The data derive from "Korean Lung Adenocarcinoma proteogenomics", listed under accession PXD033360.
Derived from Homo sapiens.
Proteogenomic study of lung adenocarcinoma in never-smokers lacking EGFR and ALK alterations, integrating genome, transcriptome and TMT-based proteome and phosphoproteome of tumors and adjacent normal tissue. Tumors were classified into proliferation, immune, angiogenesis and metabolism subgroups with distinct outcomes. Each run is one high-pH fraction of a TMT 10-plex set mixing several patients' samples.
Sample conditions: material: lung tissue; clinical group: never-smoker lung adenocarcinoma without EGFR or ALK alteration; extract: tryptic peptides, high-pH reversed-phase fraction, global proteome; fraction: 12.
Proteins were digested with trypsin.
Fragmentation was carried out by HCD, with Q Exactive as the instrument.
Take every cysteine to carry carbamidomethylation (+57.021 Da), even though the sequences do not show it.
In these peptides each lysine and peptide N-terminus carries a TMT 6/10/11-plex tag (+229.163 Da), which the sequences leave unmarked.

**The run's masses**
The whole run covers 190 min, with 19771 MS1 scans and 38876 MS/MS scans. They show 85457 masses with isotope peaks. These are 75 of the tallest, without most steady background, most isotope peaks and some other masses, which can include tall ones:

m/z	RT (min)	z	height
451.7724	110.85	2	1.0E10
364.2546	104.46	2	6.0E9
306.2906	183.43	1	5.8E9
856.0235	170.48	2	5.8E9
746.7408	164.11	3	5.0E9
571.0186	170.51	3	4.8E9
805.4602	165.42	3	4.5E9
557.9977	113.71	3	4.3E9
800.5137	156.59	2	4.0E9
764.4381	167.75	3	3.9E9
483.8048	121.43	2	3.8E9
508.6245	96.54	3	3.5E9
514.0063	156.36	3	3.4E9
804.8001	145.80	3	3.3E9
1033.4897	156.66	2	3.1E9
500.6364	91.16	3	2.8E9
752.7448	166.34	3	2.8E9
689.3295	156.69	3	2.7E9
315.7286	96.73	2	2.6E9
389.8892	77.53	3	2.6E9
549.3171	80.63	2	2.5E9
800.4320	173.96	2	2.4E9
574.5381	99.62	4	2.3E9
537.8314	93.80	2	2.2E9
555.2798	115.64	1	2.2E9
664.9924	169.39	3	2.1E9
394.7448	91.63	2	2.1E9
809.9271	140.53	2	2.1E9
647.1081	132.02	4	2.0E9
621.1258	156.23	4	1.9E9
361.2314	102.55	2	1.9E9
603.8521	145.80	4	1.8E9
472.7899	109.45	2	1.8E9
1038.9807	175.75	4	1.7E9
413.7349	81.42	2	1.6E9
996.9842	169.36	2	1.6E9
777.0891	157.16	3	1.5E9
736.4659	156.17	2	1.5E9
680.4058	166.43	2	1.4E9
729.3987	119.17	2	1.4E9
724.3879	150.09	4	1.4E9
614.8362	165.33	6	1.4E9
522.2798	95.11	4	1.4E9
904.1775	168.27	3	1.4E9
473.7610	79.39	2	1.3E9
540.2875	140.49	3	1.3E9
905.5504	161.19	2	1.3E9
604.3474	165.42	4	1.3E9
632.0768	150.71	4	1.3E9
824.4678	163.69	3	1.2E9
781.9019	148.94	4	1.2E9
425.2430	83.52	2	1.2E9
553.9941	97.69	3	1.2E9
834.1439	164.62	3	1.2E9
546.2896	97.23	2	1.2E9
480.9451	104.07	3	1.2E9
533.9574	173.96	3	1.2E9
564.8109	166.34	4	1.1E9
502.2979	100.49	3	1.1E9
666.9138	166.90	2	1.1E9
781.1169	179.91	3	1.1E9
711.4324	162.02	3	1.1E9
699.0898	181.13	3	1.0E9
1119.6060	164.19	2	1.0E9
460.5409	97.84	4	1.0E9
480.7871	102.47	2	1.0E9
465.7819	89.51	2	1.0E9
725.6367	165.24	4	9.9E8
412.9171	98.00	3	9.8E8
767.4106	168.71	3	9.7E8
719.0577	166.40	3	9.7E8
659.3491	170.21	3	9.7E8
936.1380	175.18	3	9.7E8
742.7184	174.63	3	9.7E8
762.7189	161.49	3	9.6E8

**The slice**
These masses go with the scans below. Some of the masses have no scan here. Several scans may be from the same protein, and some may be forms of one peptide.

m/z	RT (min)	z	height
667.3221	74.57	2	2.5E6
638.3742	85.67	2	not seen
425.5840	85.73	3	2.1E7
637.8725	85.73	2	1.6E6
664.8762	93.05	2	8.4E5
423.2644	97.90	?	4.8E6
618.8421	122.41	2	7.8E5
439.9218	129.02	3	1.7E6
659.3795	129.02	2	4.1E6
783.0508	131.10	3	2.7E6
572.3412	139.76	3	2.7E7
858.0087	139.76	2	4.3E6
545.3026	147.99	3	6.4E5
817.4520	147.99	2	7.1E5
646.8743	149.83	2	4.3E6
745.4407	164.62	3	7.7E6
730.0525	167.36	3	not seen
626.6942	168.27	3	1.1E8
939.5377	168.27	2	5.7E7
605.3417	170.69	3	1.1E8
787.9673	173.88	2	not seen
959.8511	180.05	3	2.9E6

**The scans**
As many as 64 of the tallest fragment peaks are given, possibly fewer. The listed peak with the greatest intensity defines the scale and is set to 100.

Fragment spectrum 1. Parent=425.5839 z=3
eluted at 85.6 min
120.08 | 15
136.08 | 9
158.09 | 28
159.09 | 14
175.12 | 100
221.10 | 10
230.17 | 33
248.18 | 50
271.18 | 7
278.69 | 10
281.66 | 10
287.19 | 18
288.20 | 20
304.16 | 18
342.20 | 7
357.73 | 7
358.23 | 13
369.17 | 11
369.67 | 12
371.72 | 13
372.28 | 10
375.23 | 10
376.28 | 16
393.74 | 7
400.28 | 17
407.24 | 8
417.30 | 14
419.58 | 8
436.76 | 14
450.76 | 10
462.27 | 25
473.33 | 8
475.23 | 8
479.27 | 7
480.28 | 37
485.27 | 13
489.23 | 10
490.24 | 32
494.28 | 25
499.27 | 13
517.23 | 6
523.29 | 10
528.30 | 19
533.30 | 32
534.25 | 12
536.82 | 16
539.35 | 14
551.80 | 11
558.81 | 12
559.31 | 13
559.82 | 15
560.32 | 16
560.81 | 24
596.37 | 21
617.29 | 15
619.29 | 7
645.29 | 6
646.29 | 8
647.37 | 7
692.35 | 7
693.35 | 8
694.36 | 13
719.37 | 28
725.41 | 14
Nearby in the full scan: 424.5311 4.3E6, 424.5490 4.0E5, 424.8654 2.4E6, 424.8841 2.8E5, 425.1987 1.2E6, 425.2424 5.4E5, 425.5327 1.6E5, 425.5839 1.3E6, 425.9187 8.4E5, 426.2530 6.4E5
Peak assignments: y1 +R (175.12), y2 +L (288.20), y3 +S (375.23), y4 +S (462.27), y5 +A (533.30), y7 +GE (719.37), b1 +G (287.19), b2 +L (400.28), b3^2 +R (278.69), b5^2 +GE (371.72), b6^2 +A (407.24), b7^2 +S (450.76), b8^2 +S (494.28), y1-NH3 (158.09), y2-NH3 (271.18), b3-NH3 (539.35), b4-NH3 (596.37), b5-NH3 (725.41), b8-H2O^2 (485.27), a2 (372.28), precursor-H2O^3 (419.58), intact tag (230.17)
Top hit: GLRGEASSLR
Reliability: 0.99
Runners-up: -

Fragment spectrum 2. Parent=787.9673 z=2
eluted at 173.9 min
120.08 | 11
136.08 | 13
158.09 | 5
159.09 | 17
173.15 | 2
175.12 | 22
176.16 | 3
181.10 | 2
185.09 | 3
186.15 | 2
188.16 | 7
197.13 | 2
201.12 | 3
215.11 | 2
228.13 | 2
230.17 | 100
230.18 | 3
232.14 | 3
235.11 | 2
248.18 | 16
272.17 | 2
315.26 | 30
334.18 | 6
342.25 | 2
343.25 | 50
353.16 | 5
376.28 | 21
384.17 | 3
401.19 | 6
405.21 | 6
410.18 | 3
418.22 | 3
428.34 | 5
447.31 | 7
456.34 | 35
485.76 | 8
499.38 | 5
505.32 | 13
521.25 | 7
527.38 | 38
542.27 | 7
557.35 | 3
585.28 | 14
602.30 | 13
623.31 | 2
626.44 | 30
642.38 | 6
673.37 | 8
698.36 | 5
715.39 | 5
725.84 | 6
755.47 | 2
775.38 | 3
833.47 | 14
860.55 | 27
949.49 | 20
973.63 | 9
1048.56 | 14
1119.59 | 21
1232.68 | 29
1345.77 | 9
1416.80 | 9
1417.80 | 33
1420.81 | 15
Peak assignments: y1 +R (175.12), y2 +G (232.14), y3 +W (418.22), y5 +PS (602.30), y6 +L (715.39), y8 +YA (949.49), y9 +V (1048.56), y10 +A (1119.59), y11 +L (1232.68), b1 +L (343.25), b2 +L (456.34), b3 +A (527.38), b4 +V (626.44), b6 +YA (860.55), b7 +L (973.63), y1-NH3 (158.09), y2-NH3 (215.11), y3-NH3 (401.19), y5-NH3 (585.28), y6-NH3 (698.36), a1 (315.26), a2 (428.34), a3 (499.38), internal PS (185.09), internal YA (235.11), internal AVY (334.18), internal AVYA (405.21), immonium Y (136.08), immonium W (159.09), intact tag (230.17)
Top hit: LLAVYALPSWGR
Reliability: 0.99
Runners-up: -

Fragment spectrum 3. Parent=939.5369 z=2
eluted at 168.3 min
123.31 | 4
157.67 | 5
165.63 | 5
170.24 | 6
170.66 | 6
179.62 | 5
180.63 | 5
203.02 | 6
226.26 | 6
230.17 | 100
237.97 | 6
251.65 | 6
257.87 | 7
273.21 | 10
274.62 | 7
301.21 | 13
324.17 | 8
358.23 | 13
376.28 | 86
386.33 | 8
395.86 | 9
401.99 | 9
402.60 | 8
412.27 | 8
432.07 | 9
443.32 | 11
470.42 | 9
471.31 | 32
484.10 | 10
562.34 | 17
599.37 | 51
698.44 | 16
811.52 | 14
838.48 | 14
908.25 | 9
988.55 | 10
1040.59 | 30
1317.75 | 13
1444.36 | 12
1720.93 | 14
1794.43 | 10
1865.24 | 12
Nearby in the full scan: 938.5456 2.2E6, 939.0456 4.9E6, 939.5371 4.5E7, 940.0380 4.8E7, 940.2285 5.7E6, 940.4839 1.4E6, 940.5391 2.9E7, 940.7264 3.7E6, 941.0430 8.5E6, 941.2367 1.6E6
Peak assignments: y1 +K (376.28), y3 +AD (562.34), y5 +YL (838.48), b1 +A (301.21), b2 +G (358.23), b3 +L (471.31), b4 +Q (599.37), b5 +V (698.44), b6 +L (811.52), b8 +ND (1040.59), a1 (273.21), a3 (443.32), intact tag (230.17)
Top hit: AGLQVLNDYLADK
Reliability: 0.99
Runners-up: -

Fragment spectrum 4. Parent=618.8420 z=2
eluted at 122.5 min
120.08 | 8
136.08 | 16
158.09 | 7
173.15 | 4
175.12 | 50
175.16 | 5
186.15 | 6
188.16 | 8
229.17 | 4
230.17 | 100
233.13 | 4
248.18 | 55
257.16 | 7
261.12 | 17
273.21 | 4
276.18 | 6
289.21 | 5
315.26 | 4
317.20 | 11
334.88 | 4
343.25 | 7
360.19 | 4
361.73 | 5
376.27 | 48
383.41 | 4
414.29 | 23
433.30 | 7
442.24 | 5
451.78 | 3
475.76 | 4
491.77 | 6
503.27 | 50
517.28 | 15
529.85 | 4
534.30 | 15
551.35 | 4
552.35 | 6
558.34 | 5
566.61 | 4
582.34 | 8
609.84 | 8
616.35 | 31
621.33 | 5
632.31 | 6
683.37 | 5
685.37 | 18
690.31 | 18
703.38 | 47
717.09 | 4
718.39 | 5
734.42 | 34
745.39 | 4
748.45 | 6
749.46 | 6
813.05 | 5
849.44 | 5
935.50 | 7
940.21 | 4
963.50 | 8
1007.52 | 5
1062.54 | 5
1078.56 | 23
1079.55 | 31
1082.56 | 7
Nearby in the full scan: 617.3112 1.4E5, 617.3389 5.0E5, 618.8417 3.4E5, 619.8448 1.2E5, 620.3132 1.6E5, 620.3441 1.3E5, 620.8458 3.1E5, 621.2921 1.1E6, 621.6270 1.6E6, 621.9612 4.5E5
Peak assignments: y1 +R (175.12), y4 +PYV (534.30), y5 +S (621.33), y6 +L (734.42), y7 +D (849.44), b1 +S (317.20), b3 +AD (503.27), b4 +L (616.35), b5 +S (703.38), b7 +PY (963.50), y1-NH3 (158.09), y2-NH3 (257.16), y4-NH3 (517.28), b5-H2O (685.37), a1 (289.21), a7 (935.50), precursor-H2O^2 (609.84), internal PYV (360.19), immonium Y (136.08), intact tag (230.17)
Top hit: SADLSPYVR
Reliability: 0.99
Runners-up: -

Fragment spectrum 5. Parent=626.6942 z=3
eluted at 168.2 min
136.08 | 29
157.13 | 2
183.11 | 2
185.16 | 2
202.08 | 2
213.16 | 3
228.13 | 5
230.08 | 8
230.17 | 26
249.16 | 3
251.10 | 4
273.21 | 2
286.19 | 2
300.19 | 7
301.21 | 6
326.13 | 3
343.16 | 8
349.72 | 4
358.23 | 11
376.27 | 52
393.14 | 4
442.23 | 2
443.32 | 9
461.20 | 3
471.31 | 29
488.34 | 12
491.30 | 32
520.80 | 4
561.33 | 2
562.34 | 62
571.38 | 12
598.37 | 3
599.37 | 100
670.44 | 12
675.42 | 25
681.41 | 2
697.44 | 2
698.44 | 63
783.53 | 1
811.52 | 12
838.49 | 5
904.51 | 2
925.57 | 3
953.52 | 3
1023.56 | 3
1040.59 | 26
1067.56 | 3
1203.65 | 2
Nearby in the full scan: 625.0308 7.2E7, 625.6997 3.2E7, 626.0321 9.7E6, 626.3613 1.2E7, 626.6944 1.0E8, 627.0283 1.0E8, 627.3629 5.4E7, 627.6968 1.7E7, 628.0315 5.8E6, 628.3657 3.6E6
The same neutral mass as scan 3, in a different charge state and at about the same time. Recurring here: that scan's b3, b4, b5, b6, b8, y1, y3 and y5.
Peak assignments: y1 +K (376.27), y2 +D (491.30), y3 +A (562.34), y4 +L (675.42), y5 +Y (838.49), y6 +D (953.52), y7 +N (1067.56), b1 +A (301.21), b2 +G (358.23), b3 +L (471.31), b4 +Q (599.37), b5 +V (698.44), b6 +L (811.52), b7 +N (925.57), b8 +D (1040.59), b9 +Y (1203.65), b5-NH3 (681.41), b8-NH3 (1023.56), a1 (273.21), a3 (443.32), a4 (571.38), a5 (670.44), a6 (783.53), internal VL-CO (185.16), internal ND-CO (202.08), internal VL (213.16), internal QV (228.13), internal ND (230.08), internal LND (343.16), internal NDY (393.14), internal VLND (442.23), immonium Y (136.08), intact tag (230.17)
Top hit: AGLQVLNDYLADK
Reliability: 0.99
Runners-up: -

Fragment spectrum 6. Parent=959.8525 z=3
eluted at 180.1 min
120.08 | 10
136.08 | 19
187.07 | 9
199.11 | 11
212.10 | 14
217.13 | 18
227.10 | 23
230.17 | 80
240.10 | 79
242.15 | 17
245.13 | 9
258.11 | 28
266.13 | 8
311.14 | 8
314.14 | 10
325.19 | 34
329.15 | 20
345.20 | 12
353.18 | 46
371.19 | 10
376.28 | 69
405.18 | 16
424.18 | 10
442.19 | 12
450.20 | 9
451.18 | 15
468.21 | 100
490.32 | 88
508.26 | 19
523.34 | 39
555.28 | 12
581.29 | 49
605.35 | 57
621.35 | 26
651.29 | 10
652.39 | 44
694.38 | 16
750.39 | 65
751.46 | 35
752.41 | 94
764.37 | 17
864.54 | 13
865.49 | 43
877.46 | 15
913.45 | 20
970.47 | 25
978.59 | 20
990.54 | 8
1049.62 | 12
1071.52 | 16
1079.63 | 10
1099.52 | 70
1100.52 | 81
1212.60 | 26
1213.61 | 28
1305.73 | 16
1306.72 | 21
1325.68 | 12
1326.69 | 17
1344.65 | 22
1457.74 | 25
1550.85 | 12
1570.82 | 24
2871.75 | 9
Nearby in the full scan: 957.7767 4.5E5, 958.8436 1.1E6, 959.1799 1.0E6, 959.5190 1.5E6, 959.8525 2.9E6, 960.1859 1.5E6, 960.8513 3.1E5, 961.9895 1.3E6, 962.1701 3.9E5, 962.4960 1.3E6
Peak assignments: y1 +K (376.28), y2 +F (523.34), y3 +E (652.39), y4 +V (751.46), y5 +L (864.54), y7 +SQ (1079.63), y9 +PE (1305.73), b1 +D (345.20), b2 +Y (508.26), b3 +L (621.35), b4 +E (750.39), b5 +Y (913.45), b6 +G (970.47), b7 +E (1099.52), b8 +I (1212.60), b9 +L (1325.68), a7 (1071.52), internal PES (314.14), internal PESQ (442.19), internal PESQL (555.28), immonium F (120.08), immonium Y (136.08), intact tag (230.17), b7 iso1 (1100.52), b8 iso1 (1213.61), y9 iso1 (1306.72), b9 iso1 (1326.69)
Top hit: DYLEYGEILPFPESQLVEFK selected as M+3
Reliability: 0.99
Runners-up: -

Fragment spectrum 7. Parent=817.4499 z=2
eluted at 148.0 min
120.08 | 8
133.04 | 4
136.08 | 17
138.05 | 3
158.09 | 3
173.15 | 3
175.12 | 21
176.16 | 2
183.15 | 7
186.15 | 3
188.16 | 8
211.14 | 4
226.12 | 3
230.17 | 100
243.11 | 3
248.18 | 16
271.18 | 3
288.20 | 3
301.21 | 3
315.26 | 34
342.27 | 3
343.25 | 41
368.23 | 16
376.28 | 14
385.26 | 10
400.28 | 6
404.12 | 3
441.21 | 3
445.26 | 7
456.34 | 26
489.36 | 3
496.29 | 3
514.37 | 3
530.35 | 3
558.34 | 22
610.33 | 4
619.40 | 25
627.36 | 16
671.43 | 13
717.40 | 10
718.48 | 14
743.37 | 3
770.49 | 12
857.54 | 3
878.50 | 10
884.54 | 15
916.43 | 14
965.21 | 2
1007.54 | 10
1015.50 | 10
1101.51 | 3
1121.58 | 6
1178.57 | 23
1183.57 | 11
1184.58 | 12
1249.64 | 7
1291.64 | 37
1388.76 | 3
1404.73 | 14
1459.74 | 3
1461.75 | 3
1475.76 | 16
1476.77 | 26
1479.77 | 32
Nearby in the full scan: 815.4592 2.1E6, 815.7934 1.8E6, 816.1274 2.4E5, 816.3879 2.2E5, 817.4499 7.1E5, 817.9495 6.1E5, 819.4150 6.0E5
Peak assignments: y1 +R (175.12), y2 +L (288.20), y3 +P (385.26), y5 +NQ (627.36), y7 +CE (916.43), y8 +V (1015.50), y9 +Y (1178.57), y10 +L (1291.64), b1 +I (343.25), b2 +L (456.34), b3 +Y (619.40), b4 +V (718.48), b5 +C (878.50), b6 +E (1007.54), b7 +N (1121.58), b8 +Q (1249.64), y1-NH3 (158.09), y2-NH3 (271.18), y3-NH3 (368.23), y4-NH3 (496.29), y5-NH3 (610.33), a1 (315.26), internal PL-CO (183.15), internal PL (211.14), internal QP (226.12), internal NQ (243.11), internal CEN (404.12), immonium C(cam) (133.04), immonium Y (136.08), intact tag (230.17)
Top hit: ILYVCENQPLR
Reliability: 0.99
Runners-up: -

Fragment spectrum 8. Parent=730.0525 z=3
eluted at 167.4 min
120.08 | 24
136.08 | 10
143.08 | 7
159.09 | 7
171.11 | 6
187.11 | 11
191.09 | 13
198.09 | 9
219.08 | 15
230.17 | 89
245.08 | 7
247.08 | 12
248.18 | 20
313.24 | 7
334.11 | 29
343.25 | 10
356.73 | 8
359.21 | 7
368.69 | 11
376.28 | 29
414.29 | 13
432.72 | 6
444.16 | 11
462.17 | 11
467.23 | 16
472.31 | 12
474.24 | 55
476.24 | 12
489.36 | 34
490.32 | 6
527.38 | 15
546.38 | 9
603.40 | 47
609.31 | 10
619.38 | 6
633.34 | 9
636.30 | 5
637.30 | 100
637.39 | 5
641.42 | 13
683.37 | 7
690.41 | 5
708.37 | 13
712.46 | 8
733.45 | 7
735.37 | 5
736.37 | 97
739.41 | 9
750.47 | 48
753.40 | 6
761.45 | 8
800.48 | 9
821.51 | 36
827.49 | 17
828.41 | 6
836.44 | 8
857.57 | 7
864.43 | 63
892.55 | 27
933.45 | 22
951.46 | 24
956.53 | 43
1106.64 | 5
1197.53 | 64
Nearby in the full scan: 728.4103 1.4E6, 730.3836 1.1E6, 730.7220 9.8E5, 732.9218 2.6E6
Peak assignments: y2 +KI (489.36), y3 +N (603.40), y4 +F (750.47), y5 +A (821.51), y6 +A (892.55), y8 +DV (1106.64), b1 +E (359.21), b2 +D (474.24), b3 +Y (637.30), b4 +V (736.37), b5 +Q (864.43), b6 +S (951.46), b8 +MD (1197.53), y4-NH3 (733.45), b6-H2O (933.45), a3 (609.31), a4 (708.37), a5 (836.44), internal AA (143.08), internal VA (171.11), internal SM-CO (191.09), internal SM (219.08), internal MD (247.08), internal SMD (334.11), internal QSMD (462.17), internal NK (472.31), internal FNK (619.38), internal AFNK (690.41), immonium F (120.08), immonium Y (136.08), intact tag (230.17)
Top hit: EDYVQSMDVAAFNKI
Reliability: 0.99
Runners-up: -

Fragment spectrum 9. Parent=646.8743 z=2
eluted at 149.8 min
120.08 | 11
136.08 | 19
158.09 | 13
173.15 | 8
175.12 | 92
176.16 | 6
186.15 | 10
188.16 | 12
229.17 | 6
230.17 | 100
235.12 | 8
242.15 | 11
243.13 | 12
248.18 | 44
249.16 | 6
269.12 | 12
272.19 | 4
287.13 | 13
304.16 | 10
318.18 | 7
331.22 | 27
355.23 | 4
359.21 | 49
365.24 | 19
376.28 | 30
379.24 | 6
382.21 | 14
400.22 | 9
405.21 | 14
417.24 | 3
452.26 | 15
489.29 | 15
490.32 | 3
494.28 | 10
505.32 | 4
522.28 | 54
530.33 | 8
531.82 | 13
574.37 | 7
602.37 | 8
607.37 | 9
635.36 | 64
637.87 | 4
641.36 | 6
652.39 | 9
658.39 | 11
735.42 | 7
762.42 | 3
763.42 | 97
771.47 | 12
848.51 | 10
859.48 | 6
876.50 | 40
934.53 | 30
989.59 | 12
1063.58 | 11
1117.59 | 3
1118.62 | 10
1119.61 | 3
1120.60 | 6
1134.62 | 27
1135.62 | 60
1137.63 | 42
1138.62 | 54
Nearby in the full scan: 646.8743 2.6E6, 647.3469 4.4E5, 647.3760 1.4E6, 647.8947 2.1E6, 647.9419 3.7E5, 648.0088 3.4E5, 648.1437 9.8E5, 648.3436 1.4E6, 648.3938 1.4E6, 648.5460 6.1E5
Peak assignments: y1 +R (175.12), y2 +E (304.16), y3 +L (417.24), y4 +I (530.33), y5 +Q (658.39), y6 +I (771.47), y7 +Y (934.53), b1 +E (359.21), b2 +Y (522.28), b3 +I (635.36), b4 +Q (763.42), b5 +I (876.50), b6 +L (989.59), b7 +E (1118.62), y1-NH3 (158.09), y2-NH3 (287.13), y3-NH3 (400.22), y5-NH3 (641.36), b5-NH3 (859.48), a1 (331.22), a2 (494.28), a3 (607.37), a4 (735.42), a5 (848.51), precursor-H2O^2 (637.87), internal IQ (242.15), internal LE (243.13), internal IQI (355.23), internal YIQ (405.21), immonium Y (136.08), intact tag (230.17)
Top hit: EYIQILER
Reliability: 0.99
Runners-up: -

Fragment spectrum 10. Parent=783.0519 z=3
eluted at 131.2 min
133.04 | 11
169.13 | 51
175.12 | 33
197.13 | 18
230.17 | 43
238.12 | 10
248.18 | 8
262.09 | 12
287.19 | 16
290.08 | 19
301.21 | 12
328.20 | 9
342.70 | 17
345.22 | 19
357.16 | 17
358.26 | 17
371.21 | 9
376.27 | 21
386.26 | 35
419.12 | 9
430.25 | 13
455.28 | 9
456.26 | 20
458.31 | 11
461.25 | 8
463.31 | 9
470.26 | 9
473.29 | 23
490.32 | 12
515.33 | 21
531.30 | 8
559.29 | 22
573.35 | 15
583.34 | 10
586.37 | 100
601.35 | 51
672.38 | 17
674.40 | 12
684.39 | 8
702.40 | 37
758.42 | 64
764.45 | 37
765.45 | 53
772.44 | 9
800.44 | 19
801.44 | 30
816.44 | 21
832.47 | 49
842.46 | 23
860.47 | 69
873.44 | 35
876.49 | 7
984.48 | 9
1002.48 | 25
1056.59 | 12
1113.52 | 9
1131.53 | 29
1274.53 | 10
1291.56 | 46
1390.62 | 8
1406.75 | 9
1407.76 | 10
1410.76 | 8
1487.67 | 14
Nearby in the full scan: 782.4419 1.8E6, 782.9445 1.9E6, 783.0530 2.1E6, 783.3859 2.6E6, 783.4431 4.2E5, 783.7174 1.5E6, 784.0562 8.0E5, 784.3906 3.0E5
Peak assignments: y1 +R (175.12), y3 +GI (345.22), y4 +L (458.31), y5 +G (515.33), y6 +A (586.37), y8 +GD (758.42), y9 +D (873.44), y10 +E (1002.48), y11 +E (1131.53), y12 +C (1291.56), y13 +V (1390.62), y14 +P (1487.67), b1 +G (287.19), b2 +V (386.26), b3 +S (473.29), b4 +Q (601.35), b5 +T (702.40), b7 +GT (860.47), b9 +PV (1056.59), y3-NH3 (328.20), y10-H2O (984.48), y11-H2O (1113.52), y12-NH3 (1274.53), b3-H2O (455.28), b4-H2O (583.34), b5-H2O (684.39), b7-H2O (842.46), a2 (358.26), a4 (573.35), a5 (674.40), a7 (832.47), internal PV-CO (169.13), internal PV (197.13), internal CE-CO (262.09), internal CE (290.08), internal PVC (357.16), internal CEE (419.12), immonium C(cam) (133.04), intact tag (230.17)
Top hit: GVSQTGTPVCEEDGDAGLGIR
Reliability: 0.99
Runners-up: -
Likely also present: AEELQPGFSK [z=2] - y1 (376.27), b2 (430.25), y2 (463.31), b3 (559.29), b4 (672.38), y5 (764.45), b5 (800.44)

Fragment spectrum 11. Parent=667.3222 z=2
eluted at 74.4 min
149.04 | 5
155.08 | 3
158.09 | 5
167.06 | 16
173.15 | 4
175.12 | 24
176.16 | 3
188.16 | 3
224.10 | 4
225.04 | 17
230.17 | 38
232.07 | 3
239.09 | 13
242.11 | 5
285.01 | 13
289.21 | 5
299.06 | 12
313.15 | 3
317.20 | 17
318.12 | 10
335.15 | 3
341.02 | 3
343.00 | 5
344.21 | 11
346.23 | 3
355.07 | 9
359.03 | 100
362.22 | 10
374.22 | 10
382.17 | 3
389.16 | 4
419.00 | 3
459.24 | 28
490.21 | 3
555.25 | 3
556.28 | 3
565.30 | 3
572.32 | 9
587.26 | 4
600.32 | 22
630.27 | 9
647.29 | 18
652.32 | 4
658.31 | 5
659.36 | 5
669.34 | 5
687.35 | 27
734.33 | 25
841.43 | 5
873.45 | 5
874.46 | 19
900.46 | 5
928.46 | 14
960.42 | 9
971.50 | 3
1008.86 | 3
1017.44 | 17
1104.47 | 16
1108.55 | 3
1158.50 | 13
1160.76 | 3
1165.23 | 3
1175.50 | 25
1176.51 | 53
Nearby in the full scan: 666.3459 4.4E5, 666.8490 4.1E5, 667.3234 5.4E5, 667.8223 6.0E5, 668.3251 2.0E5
Peak assignments: y1 +R (175.12), y2 +C (335.15), y6 (647.29), y7 +S (734.33), y9 +PE (960.42), y10 +G (1017.44), b1 +S (317.20), b2 +G (374.22), b4 +PE (600.32), b5 +S (687.35), b7 +PG (841.43), b8 +S (928.46), y1-NH3 (158.09), y2-NH3 (318.12), y3-NH3 (389.16), y6-NH3 (630.27), b5-H2O (669.34), a1 (289.21), a2 (346.23), a4 (572.32), a5 (659.36), precursor-H2O^2 (658.31), internal SPG-H2O (224.10), internal SPG (242.11), internal PGSA (313.15), intact tag (230.17)
Top hit: SGPESPGSACR
Reliability: 0.99
Runners-up: -

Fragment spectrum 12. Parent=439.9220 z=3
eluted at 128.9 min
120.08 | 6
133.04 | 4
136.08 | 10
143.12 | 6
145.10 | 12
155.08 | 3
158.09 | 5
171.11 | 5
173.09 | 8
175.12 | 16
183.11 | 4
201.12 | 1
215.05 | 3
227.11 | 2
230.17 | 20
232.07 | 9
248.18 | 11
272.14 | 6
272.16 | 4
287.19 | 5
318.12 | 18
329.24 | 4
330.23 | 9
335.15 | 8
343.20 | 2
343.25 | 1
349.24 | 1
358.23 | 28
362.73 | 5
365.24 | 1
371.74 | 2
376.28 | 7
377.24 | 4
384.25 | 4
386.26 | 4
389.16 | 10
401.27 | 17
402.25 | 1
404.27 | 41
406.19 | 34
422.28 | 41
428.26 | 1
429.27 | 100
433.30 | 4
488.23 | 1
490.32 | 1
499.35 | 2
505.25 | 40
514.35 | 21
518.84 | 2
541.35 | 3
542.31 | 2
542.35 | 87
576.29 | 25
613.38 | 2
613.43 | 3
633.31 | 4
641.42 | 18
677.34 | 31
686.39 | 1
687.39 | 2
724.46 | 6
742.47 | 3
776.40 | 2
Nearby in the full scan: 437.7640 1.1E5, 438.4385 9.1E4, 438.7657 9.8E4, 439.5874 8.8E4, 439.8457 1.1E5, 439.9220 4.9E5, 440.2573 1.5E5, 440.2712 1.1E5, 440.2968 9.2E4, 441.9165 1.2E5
Peak assignments: y1 +R (175.12), y2 +C (335.15), y3 +A (406.19), y4 +V (505.25), y5 +A (576.29), y6 +T (677.34), y7 +V (776.40), b1 +G (287.19), b2 +A (358.23), b3 +A (429.27), b4 +L (542.35), b5 +V (641.42), b6 +T (742.47), y1-NH3 (158.09), y2-NH3 (318.12), y3-NH3 (389.16), y4-NH3 (488.23), b6-H2O (724.46), a2 (330.23), a3 (401.27), a4 (514.35), a5 (613.43), internal AV-CO (143.12), internal TA-CO (145.10), internal TA-H2O (155.08), internal AV (171.11), internal TA (173.09), internal VT-H2O (183.11), internal VT (201.12), internal AC (232.07), internal VTA (272.16), internal TAVA (343.20), immonium C(cam) (133.04), intact tag (230.17)
Top hit: GAALVTAVACR
Reliability: 0.99
Runners-up: -

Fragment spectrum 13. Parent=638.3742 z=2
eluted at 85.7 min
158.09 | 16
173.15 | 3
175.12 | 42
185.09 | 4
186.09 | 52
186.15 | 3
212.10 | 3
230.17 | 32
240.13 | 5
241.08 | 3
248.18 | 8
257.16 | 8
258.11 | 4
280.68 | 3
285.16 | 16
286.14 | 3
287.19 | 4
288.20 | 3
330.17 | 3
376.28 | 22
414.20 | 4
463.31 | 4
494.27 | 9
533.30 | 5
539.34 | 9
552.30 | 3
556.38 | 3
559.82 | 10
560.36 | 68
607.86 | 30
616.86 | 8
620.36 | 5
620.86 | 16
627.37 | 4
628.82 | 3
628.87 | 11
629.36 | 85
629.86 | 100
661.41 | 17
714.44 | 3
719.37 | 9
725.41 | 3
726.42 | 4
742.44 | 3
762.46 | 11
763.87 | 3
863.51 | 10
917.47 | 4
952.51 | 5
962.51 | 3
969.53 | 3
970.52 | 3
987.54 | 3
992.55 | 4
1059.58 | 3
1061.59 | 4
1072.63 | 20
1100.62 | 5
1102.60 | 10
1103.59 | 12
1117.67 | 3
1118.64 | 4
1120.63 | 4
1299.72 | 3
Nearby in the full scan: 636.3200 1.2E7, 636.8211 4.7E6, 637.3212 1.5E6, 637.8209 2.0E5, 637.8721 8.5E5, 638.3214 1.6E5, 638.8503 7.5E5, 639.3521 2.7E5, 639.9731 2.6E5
Peak assignments: y1 +R (175.12), y2 +L (288.20), y5 +ASS (533.30), y7 +GE (719.37), b1 +G (287.19), b3 +LR (556.38), b5 +GE (742.44), b8 +ASS (987.54), b8^2 (494.27), b9 +L (1100.62), y1-NH3 (158.09), b5-NH3 (725.41), b8-H2O (969.53), b8-NH3 (970.52), a5 (714.44), a9 (1072.63), precursor-H2O^2 (628.87), precursor-NH3^2 (629.36), internal GEA (258.11), intact tag (230.17), precursor-NH3^2 iso1 (629.86), b5-NH3 iso1 (726.42)
Top hit: GLRGEASSLR selected as M+1
Reliability: 0.99
Runners-up: -

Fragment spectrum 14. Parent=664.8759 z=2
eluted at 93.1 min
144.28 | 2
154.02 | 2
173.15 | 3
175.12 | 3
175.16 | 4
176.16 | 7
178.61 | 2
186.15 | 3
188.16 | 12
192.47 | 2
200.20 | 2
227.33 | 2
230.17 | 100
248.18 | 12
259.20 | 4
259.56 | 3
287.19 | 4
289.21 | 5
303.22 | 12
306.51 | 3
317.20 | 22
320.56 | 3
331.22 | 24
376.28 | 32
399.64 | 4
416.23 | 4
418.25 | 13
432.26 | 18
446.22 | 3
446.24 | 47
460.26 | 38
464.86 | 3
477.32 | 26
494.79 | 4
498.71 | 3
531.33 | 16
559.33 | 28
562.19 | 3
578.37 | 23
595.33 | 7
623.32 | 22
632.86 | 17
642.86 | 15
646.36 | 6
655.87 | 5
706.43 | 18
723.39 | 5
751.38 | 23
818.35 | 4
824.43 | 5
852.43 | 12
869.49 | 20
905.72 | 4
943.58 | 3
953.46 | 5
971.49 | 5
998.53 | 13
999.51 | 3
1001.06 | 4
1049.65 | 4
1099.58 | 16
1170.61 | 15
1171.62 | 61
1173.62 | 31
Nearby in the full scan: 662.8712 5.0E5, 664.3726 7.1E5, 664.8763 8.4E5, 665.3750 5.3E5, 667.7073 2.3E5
Peak assignments: y1 +K (376.28), y2 +T (477.32), y3 +T (578.37), y4 +Q (706.43), y5 +Y (869.49), y6 +E (998.53), b1 +T (331.22), b2 +E (460.26), b3 +Y (623.32), b4 +Q (751.38), b5 +T (852.43), a1 (303.22), a2 (432.26), a3 (595.33), a4 (723.39), precursor-H2O^2 (655.87), intact tag (230.17)
Top hit: TEYQTTK
Reliability: 0.99
Runners-up: -

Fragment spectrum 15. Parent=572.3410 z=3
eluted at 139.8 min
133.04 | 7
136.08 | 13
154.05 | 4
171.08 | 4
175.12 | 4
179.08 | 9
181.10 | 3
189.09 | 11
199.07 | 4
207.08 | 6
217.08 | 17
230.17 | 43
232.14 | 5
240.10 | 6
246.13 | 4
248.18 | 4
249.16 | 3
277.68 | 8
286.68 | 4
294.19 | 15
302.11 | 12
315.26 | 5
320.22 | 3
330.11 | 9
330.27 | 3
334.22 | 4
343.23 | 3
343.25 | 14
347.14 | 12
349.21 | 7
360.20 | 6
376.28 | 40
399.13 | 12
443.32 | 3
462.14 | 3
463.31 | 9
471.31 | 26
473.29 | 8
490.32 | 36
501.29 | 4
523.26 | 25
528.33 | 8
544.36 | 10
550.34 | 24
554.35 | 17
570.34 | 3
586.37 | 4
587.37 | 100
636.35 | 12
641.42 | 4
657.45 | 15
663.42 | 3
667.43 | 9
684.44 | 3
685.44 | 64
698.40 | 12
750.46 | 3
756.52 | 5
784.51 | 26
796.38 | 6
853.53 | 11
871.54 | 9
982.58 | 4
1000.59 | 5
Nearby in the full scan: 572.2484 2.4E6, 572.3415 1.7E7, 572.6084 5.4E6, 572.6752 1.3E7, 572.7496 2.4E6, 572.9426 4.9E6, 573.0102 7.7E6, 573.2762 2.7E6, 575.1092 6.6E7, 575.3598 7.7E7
Peak assignments: y1 +K (376.28), y2 +N (490.32), y3 +P (587.37), y3^2 (294.19), b1 +L (343.25), b2 +Q (471.31), b4 +TL (685.44), b5 +V (784.51), b6 +S (871.54), b7 +E (1000.59), y2-NH3 (473.29), y3-NH3 (570.34), y4-NH3 (698.40), b3-H2O (554.35), b4-H2O (667.43), b6-H2O (853.53), b7-H2O (982.58), a1 (315.26), a2 (443.32), a3 (544.36), a4 (657.45), a5 (756.52), internal SE-CO (189.09), internal SE-H2O (199.07), internal SE (217.08), intact tag (230.17)
Top hit: LQTLVSEQPNK
Reliability: 0.99
Runners-up: -

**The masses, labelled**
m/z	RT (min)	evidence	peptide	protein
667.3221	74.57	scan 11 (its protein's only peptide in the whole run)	SGPESPGSACR	F5 (rests on one peptide)
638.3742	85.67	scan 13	GLRGEASSLR selected as M+1	HK3
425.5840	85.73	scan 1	GLRGEASSLR	HK3
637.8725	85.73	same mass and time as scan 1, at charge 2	GLRGEASSLR	HK3
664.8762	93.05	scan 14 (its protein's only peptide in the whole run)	TEYQTTK	EPB41L5 (rests on one peptide)
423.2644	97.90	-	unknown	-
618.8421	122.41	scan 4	SADLSPYVR	AP3B1
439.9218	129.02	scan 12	GAALVTAVACR	HK3
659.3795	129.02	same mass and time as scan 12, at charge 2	GAALVTAVACR	HK3
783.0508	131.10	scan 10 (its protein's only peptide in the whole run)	GVSQTGTPVCEEDGDAGLGIR	TP53BP1 (rests on one peptide)
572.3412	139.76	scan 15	LQTLVSEQPNK	KTN1
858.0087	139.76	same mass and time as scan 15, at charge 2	LQTLVSEQPNK	KTN1
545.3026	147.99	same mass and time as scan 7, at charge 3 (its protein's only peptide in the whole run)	ILYVCENQPLR	SLFN11 (or a close relative) (rests on one peptide)
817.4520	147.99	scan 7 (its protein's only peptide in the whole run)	ILYVCENQPLR	SLFN11 (or a close relative) (rests on one peptide)
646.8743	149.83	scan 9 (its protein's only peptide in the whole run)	EYIQILER	NUP98 (rests on one peptide)
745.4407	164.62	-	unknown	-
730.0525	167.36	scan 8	EDYVQSMDVAAFNKI	EEF1B2
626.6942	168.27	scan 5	AGLQVLNDYLADK	EEF1B2
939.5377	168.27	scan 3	AGLQVLNDYLADK	EEF1B2
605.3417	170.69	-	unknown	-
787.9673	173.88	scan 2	LLAVYALPSWGR	RNF31
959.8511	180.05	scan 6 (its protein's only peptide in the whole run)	DYLEYGEILPFPESQLVEFK selected as M+3	SLFN11 (rests on one peptide)

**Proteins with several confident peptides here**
- Scans 1, 12 and 13: 2 peptides of Hexokinase-3 (HK3, P52790). These scans cover residues 511-520 and 906-916 of its 923 residues.
- Scans 3, 5 and 8: 2 peptides of Elongation factor 1-beta (EEF1B2, P24534). These scans cover residues 10-22 and 211-225 of its 225 residues.
- Scans 6 and 7: 2 peptides of Schlafen family member 11 (SLFN11, Q7Z7L1). These scans cover residues 197-216 and 627-637 of its 901 residues. 1 of the peptides could also come from a close relative.